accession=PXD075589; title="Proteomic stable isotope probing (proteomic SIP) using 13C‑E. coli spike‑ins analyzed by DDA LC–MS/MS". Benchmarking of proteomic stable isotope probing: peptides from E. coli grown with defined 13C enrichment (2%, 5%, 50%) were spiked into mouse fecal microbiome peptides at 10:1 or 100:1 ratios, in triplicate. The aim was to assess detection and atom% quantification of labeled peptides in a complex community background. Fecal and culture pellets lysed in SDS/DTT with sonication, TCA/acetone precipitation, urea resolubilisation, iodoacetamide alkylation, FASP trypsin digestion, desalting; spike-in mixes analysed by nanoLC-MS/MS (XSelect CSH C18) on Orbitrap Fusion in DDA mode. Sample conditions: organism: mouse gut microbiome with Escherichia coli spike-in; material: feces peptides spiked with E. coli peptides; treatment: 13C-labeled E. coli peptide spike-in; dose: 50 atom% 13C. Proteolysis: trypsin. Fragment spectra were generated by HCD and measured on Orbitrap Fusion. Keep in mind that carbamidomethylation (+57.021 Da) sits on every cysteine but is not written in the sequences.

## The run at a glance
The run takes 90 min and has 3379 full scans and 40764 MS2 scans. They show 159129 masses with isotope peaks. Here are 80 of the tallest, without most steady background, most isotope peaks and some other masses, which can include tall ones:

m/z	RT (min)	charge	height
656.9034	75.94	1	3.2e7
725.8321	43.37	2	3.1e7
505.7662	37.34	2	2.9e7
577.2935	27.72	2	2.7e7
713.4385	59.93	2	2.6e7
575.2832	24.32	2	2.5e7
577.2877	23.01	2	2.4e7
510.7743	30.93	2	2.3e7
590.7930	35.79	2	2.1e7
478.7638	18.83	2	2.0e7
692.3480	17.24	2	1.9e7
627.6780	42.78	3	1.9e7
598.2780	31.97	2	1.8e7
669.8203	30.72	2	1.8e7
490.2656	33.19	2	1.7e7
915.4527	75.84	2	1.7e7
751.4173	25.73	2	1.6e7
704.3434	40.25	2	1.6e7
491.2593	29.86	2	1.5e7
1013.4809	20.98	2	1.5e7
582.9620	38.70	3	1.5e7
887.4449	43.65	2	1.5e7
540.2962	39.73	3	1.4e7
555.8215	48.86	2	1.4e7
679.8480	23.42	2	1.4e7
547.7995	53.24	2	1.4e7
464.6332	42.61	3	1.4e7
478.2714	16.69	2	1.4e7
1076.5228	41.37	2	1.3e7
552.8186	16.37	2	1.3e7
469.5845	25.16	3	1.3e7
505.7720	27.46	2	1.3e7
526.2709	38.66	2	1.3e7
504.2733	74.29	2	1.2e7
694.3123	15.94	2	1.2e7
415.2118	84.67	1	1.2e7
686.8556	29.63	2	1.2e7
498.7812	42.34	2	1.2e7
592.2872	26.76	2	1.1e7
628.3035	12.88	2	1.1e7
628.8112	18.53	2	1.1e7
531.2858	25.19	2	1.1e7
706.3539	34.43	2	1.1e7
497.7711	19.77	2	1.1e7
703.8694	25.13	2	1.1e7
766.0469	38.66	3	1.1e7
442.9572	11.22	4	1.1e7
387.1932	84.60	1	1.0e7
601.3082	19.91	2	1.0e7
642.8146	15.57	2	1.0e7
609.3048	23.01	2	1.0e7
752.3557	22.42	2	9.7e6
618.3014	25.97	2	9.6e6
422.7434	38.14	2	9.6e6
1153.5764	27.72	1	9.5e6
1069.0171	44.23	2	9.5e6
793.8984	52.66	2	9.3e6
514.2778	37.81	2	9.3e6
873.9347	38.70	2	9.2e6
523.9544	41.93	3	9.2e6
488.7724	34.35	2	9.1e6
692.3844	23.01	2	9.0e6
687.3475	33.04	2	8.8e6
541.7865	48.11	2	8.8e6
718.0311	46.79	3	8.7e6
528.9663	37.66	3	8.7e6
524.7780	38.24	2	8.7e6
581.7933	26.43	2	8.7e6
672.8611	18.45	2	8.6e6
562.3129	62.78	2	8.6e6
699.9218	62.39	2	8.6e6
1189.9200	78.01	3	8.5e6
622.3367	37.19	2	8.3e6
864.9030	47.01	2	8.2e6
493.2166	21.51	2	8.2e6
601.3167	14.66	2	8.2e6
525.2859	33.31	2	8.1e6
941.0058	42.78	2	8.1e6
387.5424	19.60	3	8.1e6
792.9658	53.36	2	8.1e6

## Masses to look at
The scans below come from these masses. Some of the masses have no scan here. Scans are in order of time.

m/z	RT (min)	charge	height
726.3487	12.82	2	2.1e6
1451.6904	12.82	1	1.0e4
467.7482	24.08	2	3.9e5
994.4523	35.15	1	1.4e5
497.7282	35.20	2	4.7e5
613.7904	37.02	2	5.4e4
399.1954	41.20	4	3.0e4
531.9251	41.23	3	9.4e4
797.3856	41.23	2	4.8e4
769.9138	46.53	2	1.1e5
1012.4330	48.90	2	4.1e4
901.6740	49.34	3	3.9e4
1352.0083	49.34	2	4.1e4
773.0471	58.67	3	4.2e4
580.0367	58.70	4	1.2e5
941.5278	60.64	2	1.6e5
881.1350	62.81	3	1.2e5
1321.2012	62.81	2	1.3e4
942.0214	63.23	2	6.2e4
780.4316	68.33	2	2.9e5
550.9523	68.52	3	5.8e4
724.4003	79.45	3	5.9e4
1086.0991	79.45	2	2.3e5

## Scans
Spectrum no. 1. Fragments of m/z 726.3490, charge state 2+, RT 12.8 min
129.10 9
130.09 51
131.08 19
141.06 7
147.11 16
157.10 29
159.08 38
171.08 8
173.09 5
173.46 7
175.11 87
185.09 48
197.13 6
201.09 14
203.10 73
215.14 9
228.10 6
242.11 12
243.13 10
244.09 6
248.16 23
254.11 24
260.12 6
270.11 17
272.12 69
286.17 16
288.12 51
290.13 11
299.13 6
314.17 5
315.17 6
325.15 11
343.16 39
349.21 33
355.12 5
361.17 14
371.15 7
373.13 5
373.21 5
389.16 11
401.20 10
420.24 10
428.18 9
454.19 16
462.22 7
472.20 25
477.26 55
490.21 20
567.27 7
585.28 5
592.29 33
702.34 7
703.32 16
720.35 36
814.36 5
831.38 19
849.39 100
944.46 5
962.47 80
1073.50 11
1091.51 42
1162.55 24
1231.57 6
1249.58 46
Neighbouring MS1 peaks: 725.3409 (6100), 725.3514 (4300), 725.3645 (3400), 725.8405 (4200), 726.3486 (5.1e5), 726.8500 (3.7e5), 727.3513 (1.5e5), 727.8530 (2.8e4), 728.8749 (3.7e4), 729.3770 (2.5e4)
Proposed sequence: TTSAEIEQDGATTK (prob. 99%)
Peaks accounted for: 129.10 (y1-H2O); 130.09 (y1-NH3); 131.08 (int. SA-CO); 141.06 (int. SA-H2O); 147.11 (y1); 159.08 (int. SA); 173.09 (int. AT); 175.11 (a2); 185.09 (b2-H2O); 201.09 (int. AE); 203.10 (b2); 215.14 (int. EI-CO); 242.11 (int. TSA-H2O); 243.13 (int. EI); 244.09 (int. QD); 248.16 (y2); 260.12 (int. TSA); 270.11 (int. SAE-H2O); 272.12 (b3-H2O); 288.12 (int. SAE); 290.13 (b3); 314.17 (int. AEI); 343.16 (b4-H2O); 349.21 (y3); 355.12 (int. EQD-H2O); 361.17 (b4); 373.13 (int. EQD); 389.16 (int. TSAE); 401.20 (int. SAEI); 420.24 (y4); 462.22 (a5); 472.20 (b5-H2O); 477.26 (y5); 490.21 (b5); 585.28 (b6-H2O); 592.29 (y6); 702.34 (y7-H2O); 703.32 (y7-NH3); 720.35 (y7); 831.38 (y8-H2O); 849.39 (y8); 944.46 (y9-H2O); 962.47 (y9); 1073.50 (y10-H2O); 1091.51 (y10); 1162.55 (y11); 1231.57 (y12-H2O); 1249.58 (y12)

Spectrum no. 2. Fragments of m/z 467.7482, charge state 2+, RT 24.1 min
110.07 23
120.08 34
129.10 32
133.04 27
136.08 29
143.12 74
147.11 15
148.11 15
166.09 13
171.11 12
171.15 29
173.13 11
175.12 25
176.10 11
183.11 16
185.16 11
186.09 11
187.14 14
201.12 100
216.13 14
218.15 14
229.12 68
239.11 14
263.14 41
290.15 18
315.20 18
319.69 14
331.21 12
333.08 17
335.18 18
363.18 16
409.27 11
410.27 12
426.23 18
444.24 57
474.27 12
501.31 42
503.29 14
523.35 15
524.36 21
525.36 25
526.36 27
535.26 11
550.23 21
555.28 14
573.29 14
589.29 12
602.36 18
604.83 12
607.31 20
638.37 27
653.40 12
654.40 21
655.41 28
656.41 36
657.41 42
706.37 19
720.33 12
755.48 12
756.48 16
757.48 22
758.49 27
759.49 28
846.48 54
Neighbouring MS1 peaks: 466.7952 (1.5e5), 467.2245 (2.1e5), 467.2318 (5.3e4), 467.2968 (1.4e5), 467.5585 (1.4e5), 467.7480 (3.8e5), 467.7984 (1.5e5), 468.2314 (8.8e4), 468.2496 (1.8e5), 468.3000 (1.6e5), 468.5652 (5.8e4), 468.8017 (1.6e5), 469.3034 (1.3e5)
Proposed sequence: VEVSKEPF (prob. 50%)
Peaks accounted for: 120.08 (immonium F); 166.09 (y1); 201.12 (a2); 229.12 (b2); 263.14 (y2); 315.20 (int. VSK); 444.24 (int. EVSK); 589.29 (y5-H2O); 607.31 (y5); 706.37 (y6)

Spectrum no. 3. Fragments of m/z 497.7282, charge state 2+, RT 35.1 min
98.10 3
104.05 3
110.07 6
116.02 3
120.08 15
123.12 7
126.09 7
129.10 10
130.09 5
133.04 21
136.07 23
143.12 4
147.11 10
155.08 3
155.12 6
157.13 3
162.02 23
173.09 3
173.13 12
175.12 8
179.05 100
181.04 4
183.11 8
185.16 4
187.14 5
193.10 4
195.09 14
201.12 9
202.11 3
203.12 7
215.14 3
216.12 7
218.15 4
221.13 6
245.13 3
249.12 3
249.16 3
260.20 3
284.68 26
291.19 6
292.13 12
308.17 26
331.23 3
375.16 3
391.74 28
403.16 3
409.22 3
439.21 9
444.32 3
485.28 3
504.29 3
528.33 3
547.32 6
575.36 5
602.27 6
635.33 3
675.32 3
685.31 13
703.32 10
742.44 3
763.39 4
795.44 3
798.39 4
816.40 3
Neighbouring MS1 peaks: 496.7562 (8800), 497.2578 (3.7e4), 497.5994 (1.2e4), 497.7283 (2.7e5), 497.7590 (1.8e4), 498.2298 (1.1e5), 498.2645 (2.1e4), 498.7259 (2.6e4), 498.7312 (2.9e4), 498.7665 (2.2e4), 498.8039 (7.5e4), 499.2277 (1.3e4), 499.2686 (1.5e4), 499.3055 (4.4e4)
Proposed sequence: GHLMYTLC (prob. 99%)
Peaks accounted for: 104.05 (immonium M); 110.07 (immonium H); 133.04 (immonium C(cam)); 136.07 (immonium Y); 179.05 (y1); 187.14 (int. TL-CO); 195.09 (b2); 215.14 (int. TL); 245.13 (int. LM); 292.13 (y2); 308.17 (b3); 375.16 (y3-H2O); 439.21 (b4); 602.27 (b5); 675.32 (a6); 685.31 (b6-H2O); 703.32 (b6); 798.39 (b7-H2O); 816.40 (b7)

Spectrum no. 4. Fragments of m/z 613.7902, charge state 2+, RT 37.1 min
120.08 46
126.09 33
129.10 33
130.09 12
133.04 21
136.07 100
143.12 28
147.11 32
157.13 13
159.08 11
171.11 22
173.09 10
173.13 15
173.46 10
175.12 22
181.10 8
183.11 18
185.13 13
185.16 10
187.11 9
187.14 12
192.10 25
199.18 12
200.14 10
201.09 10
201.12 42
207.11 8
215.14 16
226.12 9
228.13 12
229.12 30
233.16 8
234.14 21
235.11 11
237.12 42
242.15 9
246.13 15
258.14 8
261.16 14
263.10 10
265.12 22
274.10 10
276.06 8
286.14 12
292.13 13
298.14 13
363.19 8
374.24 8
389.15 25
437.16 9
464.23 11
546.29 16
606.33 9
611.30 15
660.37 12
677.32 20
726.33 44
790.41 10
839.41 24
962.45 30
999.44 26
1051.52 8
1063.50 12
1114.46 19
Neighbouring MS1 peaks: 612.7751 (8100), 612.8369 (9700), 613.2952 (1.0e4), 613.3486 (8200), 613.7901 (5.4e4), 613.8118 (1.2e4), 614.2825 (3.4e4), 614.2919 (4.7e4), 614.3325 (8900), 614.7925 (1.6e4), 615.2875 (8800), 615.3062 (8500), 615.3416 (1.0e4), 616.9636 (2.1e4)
Proposed sequence: YTGDVMGELNK (prob. 99%)
Peaks accounted for: 129.10 (y1-H2O); 130.09 (y1-NH3); 136.07 (immonium Y); 147.11 (y1); 237.12 (a2); 261.16 (y2); 265.12 (b2); 274.10 (int. TGD); 374.24 (y3); 437.16 (b4); 790.41 (y7); 962.45 (y9); 1063.50 (y10)

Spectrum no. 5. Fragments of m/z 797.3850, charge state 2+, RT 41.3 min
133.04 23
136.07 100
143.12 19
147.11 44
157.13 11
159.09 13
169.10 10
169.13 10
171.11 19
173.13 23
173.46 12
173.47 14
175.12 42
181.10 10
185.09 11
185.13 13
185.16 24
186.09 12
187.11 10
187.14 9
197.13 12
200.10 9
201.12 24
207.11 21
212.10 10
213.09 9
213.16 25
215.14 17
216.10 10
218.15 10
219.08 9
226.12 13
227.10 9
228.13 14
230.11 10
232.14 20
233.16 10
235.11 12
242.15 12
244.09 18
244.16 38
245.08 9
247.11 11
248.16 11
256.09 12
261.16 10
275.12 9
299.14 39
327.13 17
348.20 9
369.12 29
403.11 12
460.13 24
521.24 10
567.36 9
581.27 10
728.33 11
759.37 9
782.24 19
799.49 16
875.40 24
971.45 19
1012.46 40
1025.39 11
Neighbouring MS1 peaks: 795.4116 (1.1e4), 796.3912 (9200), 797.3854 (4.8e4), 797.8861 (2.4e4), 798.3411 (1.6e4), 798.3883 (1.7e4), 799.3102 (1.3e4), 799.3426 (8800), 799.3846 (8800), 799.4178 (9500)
Proposed sequence: FSPLHHFFGYEGR (prob. 99%)
Peaks accounted for: 136.07 (immonium Y); 175.12 (y1); 207.11 (a2); 232.14 (y2); 235.11 (b2); 348.20 (int. PLH); 581.27 (y5); 728.33 (y6); 875.40 (y7); 1012.46 (y8)

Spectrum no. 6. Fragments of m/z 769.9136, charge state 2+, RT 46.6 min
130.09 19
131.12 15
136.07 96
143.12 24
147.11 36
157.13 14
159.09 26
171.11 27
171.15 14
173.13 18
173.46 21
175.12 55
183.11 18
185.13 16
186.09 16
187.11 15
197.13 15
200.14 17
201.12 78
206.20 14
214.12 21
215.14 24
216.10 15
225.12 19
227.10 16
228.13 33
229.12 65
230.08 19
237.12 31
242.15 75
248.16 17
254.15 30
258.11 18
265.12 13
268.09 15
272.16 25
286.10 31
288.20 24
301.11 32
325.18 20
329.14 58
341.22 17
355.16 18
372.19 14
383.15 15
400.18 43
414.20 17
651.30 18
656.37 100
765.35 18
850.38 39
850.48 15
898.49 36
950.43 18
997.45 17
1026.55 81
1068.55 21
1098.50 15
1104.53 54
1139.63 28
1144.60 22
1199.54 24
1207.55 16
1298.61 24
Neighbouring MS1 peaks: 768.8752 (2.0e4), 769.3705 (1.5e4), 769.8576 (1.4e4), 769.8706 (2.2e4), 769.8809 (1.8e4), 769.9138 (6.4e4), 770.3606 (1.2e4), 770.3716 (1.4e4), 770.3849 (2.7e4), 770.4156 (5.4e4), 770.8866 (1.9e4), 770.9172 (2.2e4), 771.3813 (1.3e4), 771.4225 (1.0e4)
Proposed sequence: VNDAIQEIPAAELR (prob. 99%)
Peaks accounted for: 175.12 (y1); 214.12 (b2); 288.20 (y2); 301.11 (int. NDA); 329.14 (b3); 372.19 (a4); 383.15 (b4-NH3); 400.18 (b4); 414.20 (int. NDAI); 656.37 (y6); 898.49 (y8); 1026.55 (y9); 1139.63 (y10)

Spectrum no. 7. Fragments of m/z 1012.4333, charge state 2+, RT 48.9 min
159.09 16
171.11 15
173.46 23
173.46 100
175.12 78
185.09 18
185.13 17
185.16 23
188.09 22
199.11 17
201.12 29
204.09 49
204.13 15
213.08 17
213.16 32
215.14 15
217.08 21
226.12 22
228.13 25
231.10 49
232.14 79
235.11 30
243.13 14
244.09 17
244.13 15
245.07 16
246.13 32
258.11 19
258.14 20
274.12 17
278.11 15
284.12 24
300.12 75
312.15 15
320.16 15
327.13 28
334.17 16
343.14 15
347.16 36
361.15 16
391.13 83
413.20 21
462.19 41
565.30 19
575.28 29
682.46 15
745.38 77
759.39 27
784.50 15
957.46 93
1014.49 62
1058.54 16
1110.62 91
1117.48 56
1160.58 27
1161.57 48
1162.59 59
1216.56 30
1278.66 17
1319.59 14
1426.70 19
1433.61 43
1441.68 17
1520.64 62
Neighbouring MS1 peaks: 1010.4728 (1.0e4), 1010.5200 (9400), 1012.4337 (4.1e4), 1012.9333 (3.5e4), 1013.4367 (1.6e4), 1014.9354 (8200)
Proposed sequence: TECISGCVCPDGLLDDGR (prob. 99%)
Peaks accounted for: 175.12 (y1); 213.08 (b2-H2O); 231.10 (b2); 232.14 (y2); 258.14 (int. ISG); 343.14 (int. CIS-H2O); 347.16 (y3); 361.15 (int. CIS); 391.13 (b3); 462.19 (y4); 575.28 (y5); 745.38 (y7); 957.46 (y9); 1117.48 (y10); 1216.56 (y11); 1433.61 (y13); 1520.64 (y14)

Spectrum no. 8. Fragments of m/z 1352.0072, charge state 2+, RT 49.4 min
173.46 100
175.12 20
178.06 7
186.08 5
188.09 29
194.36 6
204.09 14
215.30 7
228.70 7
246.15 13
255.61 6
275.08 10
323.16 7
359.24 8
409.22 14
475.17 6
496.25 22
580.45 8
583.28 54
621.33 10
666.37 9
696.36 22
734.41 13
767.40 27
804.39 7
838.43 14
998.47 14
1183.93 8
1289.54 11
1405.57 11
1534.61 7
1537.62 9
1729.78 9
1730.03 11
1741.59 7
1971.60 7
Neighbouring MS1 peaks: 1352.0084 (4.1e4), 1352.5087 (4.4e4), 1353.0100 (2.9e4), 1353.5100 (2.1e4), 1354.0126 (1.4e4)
Proposed sequence: YDTCNCQNNEDCMCAALSSYAR (prob. 90%)
Peaks accounted for: 175.12 (y1); 246.15 (y2); 409.22 (y3); 496.25 (y4); 583.28 (y5); 696.36 (y6); 767.40 (y7); 838.43 (y8); 998.47 (y9); 1289.54 (y11)

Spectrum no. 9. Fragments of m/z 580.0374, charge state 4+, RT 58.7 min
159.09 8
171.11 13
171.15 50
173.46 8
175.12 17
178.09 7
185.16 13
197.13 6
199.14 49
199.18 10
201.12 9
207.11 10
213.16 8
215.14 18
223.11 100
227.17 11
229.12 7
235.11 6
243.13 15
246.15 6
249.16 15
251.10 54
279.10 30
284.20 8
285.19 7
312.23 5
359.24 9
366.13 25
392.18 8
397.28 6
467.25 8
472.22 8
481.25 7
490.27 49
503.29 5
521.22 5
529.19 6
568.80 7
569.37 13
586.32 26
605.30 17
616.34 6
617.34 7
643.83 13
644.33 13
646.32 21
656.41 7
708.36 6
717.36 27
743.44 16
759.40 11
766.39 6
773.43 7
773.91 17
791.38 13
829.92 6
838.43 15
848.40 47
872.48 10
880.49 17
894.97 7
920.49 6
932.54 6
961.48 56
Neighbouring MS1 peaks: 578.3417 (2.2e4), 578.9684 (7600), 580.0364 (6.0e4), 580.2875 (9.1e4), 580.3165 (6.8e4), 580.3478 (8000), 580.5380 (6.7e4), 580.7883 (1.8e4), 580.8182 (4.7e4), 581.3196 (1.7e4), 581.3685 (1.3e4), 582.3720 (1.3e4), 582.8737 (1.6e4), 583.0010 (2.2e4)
Proposed sequence: SYDYIEIFDGPHHSSPLIAR (prob. 99%)
Peaks accounted for: 175.12 (y1); 223.11 (a2); 246.15 (y2); 251.10 (b2); 285.19 (y5++); 359.24 (y3); 366.13 (b3); 392.18 (int. DYI); 521.22 (int. DYIE); 529.19 (b4); 569.37 (y5); 586.32 (y11++); 643.83 (y12++); 644.33 (y12++ isotope); 656.41 (y6); 708.36 (y13-H2O++); 717.36 (y13++); 743.44 (y7); 773.91 (y14++); 838.43 (y15++); 880.49 (y8); 894.97 (y16++)

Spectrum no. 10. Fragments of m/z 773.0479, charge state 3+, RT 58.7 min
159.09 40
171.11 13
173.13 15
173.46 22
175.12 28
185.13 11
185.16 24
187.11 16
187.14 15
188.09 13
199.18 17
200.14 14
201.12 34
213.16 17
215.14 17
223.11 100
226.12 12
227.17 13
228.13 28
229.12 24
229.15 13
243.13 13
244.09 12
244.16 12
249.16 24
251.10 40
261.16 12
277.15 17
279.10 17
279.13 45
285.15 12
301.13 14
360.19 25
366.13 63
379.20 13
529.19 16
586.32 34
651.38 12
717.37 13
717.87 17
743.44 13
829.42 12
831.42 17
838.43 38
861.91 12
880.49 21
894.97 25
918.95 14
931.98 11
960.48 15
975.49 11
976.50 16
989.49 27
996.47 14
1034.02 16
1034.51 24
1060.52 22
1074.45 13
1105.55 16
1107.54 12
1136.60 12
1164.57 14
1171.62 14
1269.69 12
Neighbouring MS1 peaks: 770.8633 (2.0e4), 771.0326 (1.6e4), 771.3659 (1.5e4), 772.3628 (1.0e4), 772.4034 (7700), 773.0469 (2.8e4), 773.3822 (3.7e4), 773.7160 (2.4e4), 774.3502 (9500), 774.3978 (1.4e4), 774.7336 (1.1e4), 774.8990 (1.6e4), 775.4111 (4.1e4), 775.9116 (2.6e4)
Same neutral mass as scan 9, in a different charge state and at about the same time. Shared peaks include scan 9's b4, y1, y7, y8, y11++, y13++, y15++ and y16++.
Proposed sequence: SYDYIEIFDGPHHSSPLIAR (prob. 90%)
Peaks accounted for: 175.12 (y1); 223.11 (a2); 251.10 (b2); 366.13 (b3); 529.19 (b4); 586.32 (y11++); 717.37 (y13++); 717.87 (y13++ isotope); 743.44 (y7); 829.42 (y15-H2O++); 838.43 (y15++); 880.49 (y8); 894.97 (y16++); 976.50 (y17++); 1034.02 (y18++); 1034.51 (y18++ isotope); 1171.62 (y11)

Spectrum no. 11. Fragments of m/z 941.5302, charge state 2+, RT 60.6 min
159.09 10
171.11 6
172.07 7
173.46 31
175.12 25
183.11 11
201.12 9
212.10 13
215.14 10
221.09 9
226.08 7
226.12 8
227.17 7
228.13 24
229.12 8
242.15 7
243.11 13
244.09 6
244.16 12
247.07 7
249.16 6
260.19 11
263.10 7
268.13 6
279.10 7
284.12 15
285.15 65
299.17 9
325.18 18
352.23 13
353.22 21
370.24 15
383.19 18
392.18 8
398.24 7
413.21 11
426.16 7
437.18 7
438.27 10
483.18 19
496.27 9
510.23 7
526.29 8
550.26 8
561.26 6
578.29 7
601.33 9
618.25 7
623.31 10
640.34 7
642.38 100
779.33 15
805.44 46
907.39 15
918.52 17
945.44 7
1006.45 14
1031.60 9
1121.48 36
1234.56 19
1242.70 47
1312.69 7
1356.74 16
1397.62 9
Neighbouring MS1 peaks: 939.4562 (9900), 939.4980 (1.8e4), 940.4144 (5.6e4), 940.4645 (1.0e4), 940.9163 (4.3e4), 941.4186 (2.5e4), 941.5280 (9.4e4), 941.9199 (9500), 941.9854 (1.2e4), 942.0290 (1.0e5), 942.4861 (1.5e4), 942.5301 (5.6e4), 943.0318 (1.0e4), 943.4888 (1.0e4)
Proposed sequence: LNGIQNPNLIYPGEVLK (prob. 99%)
Peaks accounted for: 228.13 (b2); 260.19 (y2); 268.13 (b3-NH3); 284.12 (int. PGE); 285.15 (b3); 299.17 (int. GIQ); 325.18 (int. PNL); 370.24 (a4); 383.19 (int. PGEV); 398.24 (b4); 413.21 (int. NGIQ); 438.27 (int. PNLI); 496.27 (int. PGEVL); 526.29 (b5); 601.33 (int. PNLIY); 623.31 (b6-NH3); 640.34 (b6); 642.38 (y6); 805.44 (y7); 918.52 (y8); 1031.60 (y9); 1242.70 (y11); 1356.74 (y12)

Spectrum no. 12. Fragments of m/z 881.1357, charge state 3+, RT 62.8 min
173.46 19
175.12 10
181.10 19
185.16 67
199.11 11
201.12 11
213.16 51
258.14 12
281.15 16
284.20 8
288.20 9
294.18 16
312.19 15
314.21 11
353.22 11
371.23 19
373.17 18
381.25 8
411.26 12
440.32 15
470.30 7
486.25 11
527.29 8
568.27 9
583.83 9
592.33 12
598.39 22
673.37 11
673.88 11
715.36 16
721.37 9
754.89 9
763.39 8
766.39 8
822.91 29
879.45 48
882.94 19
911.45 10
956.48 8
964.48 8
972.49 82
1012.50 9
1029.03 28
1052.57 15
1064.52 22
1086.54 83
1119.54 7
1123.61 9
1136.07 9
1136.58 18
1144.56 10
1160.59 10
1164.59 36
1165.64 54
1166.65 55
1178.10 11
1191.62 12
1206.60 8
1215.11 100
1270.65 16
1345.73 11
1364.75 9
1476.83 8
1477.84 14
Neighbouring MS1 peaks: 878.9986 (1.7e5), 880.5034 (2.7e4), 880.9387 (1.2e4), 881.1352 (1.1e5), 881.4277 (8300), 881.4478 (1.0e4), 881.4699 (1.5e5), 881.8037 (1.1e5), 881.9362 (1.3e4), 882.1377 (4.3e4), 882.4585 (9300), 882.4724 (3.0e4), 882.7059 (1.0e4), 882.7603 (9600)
Proposed sequence: LVTGVDIWLNTPTRPLEASGTSGEK (prob. 90%)
Peaks accounted for: 181.10 (int. TP-H2O); 185.16 (a2); 199.11 (int. TP); 201.12 (int. VT); 213.16 (b2); 258.14 (y2-H2O); 314.21 (b3); 353.22 (b4-H2O); 371.23 (b4); 373.17 (int. TGVD); 470.30 (b5); 715.36 (y14++); 822.91 (y16++); 879.45 (y17++); 972.49 (y18++); 1029.03 (y19++); 1086.54 (y20++); 1136.07 (y21++); 1136.58 (y21++ isotope); 1164.59 (y22++); 1206.60 (y23-NH3++); 1215.11 (y23++)

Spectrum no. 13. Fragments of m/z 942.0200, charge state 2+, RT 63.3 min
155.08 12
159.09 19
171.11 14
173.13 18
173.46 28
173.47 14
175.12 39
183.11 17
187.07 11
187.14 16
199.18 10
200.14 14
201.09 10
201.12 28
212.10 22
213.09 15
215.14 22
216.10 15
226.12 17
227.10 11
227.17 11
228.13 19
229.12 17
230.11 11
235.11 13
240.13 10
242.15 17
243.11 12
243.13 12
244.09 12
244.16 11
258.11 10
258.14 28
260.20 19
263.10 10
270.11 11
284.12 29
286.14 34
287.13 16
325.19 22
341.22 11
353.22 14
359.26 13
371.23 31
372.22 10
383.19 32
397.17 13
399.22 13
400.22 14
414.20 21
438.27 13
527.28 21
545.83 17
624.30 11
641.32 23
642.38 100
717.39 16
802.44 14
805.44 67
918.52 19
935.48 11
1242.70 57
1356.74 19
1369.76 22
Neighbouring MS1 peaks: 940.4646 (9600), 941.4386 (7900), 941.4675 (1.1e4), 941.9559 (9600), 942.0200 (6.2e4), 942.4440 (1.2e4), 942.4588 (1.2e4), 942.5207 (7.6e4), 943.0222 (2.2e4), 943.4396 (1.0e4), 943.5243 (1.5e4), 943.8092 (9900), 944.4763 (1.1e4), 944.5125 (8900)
Relative to scan 11, the neutral mass is about 0.98 Da heavier. Shared peaks include scan 11's y2, y6, y7, y8, y11 and y12. Moved by the same mass: that scan's b2 to 229.12, b3 to 286.14, b4 to 399.22, b5 to 527.28, b6 to 641.32.
Proposed sequence: LN[Deamidated]GIQNPNLIYPGEVLK (prob. 95%)
Peaks accounted for: 201.12 (a2); 229.12 (b2); 258.14 (a3); 260.20 (y2); 284.12 (int. PGE); 286.14 (b3); 325.19 (int. PNL); 341.22 (int. NLI); 359.26 (y3); 371.23 (a4); 383.19 (int. PGEV); 399.22 (b4); 414.20 (int. N[Deamidated]GIQ); 438.27 (int. PNLI); 527.28 (b5); 624.30 (b6-NH3); 641.32 (b6); 642.38 (y6); 805.44 (y7); 918.52 (y8); 1242.70 (y11); 1356.74 (y12)

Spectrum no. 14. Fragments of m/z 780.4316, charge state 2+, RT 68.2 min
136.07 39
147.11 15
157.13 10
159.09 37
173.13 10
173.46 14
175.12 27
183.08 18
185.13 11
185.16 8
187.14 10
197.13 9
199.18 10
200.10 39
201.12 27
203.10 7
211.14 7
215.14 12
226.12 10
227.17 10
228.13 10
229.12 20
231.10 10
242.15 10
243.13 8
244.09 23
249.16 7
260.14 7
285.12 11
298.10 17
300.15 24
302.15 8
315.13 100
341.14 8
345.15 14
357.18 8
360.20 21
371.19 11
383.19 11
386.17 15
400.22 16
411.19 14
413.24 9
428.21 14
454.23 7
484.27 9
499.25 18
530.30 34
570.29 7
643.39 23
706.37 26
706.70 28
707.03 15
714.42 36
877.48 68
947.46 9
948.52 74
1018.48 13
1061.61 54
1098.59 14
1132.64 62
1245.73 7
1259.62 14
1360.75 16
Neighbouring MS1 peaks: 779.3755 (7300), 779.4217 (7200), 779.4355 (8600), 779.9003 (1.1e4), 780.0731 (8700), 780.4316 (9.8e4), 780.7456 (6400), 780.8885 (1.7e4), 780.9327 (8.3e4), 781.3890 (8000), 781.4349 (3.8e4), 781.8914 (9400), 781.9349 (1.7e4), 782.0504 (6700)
Proposed sequence: VNVDALAAGVAFKER (prob. 25%) or VNVDLAAAGVAFKER (prob. 15%)
Peaks accounted for (top candidate): 175.12 (y1); 200.10 (int. AAG); 228.13 (int. AGV); 300.15 (int. DAL); 371.19 (int. DALA); 400.22 (a4); 411.19 (b4-NH3); 428.21 (b4); 499.25 (b5); 877.48 (y8); 948.52 (y9); 1061.61 (y10); 1132.64 (y11)

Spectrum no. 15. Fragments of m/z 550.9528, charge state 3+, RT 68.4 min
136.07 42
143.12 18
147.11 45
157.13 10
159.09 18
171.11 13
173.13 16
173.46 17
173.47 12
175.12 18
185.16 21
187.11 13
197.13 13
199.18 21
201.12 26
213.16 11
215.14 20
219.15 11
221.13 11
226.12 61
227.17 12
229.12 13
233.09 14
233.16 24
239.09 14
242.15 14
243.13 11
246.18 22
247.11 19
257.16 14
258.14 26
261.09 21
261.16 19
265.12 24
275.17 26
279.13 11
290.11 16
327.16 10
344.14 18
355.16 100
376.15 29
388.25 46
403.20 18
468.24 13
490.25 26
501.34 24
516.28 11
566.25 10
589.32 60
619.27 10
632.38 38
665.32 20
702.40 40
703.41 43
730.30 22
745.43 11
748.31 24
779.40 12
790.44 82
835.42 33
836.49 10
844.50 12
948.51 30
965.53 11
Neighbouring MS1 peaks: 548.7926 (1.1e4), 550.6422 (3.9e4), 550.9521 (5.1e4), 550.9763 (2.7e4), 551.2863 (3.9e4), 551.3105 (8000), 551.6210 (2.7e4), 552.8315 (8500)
Proposed sequence: EYTPQEISAMILQK (prob. 99%)
Peaks accounted for: 136.07 (immonium Y); 147.11 (y1); 257.16 (y2-H2O); 258.14 (y2-NH3); 265.12 (a2); 275.17 (y2); 290.11 (int. SAM); 327.16 (int. TPQ); 355.16 (int. PQE); 376.15 (b3-H2O); 388.25 (y3); 403.20 (int. ISAM); 468.24 (int. PQEI); 501.34 (y4); 619.27 (b5); 632.38 (y5); 703.41 (y6); 730.30 (b6-H2O); 748.31 (b6); 790.44 (y7)

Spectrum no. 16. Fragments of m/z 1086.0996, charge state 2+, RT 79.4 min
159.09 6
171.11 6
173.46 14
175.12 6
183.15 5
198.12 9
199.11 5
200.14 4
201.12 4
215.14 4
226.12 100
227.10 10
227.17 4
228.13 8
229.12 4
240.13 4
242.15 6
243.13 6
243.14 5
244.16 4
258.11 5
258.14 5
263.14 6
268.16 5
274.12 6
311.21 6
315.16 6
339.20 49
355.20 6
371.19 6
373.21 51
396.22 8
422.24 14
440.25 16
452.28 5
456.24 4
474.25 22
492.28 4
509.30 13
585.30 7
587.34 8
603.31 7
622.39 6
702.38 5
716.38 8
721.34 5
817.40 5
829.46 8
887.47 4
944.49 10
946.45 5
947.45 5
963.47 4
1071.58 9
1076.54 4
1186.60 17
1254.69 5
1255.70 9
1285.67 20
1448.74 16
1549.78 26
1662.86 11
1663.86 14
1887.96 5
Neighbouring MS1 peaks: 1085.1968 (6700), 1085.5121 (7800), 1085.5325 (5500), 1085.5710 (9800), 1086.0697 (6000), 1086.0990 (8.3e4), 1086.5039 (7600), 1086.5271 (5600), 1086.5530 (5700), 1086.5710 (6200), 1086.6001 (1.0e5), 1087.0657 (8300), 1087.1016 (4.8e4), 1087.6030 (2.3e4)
Proposed sequence: LGIPQITYVDEILELTPEK (prob. 99%)
Peaks accounted for: 171.11 (b2); 258.14 (y2-H2O); 268.16 (int. GIP); 339.20 (int. IPQ); 355.20 (y3-H2O); 373.21 (y3); 396.22 (int. GIPQ); 440.25 (int. PQIT); 452.28 (int. IPQI); 456.24 (y4-H2O); 474.25 (y4); 492.28 (b5-NH3); 509.30 (b5); 585.30 (y10-NH3++); 587.34 (y5); 603.31 (int. PQITY); 622.39 (b6); 702.38 (int. PQITYV); 716.38 (y6); 829.46 (y7); 887.47 (y15-NH3++); 944.49 (y16++); 1071.58 (y9); 1186.60 (y10); 1285.67 (y11); 1448.74 (y12); 1549.78 (y13); 1662.86 (y14); 1663.86 (y14 isotope); 1887.96 (y16)

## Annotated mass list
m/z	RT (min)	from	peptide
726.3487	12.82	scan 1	TTSAEIEQDGATTK
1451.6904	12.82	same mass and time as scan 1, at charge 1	TTSAEIEQDGATTK
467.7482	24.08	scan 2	VEVSKEPF (uncertain)
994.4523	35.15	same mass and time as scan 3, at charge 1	GHLMYTLC
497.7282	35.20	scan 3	GHLMYTLC
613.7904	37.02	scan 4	YTGDVMGELNK
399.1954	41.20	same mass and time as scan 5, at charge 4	FSPLHHFFGYEGR
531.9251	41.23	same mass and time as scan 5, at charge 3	FSPLHHFFGYEGR
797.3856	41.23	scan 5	FSPLHHFFGYEGR
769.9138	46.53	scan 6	VNDAIQEIPAAELR
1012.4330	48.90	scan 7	TECISGCVCPDGLLDDGR
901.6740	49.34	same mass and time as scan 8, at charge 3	YDTCNCQNNEDCMCAALSSYAR
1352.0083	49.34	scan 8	YDTCNCQNNEDCMCAALSSYAR
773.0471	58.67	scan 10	SYDYIEIFDGPHHSSPLIAR
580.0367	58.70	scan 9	SYDYIEIFDGPHHSSPLIAR
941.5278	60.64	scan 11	LNGIQNPNLIYPGEVLK
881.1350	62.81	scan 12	LVTGVDIWLNTPTRPLEASGTSGEK
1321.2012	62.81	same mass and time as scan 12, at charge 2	LVTGVDIWLNTPTRPLEASGTSGEK
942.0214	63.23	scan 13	LN[Deamidated]GIQNPNLIYPGEVLK
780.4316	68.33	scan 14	VNVDALAAGVAFKER (only a guess)
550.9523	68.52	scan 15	EYTPQEISAMILQK
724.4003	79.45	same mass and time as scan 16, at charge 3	LGIPQITYVDEILELTPEK
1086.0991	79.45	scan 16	LGIPQITYVDEILELTPEK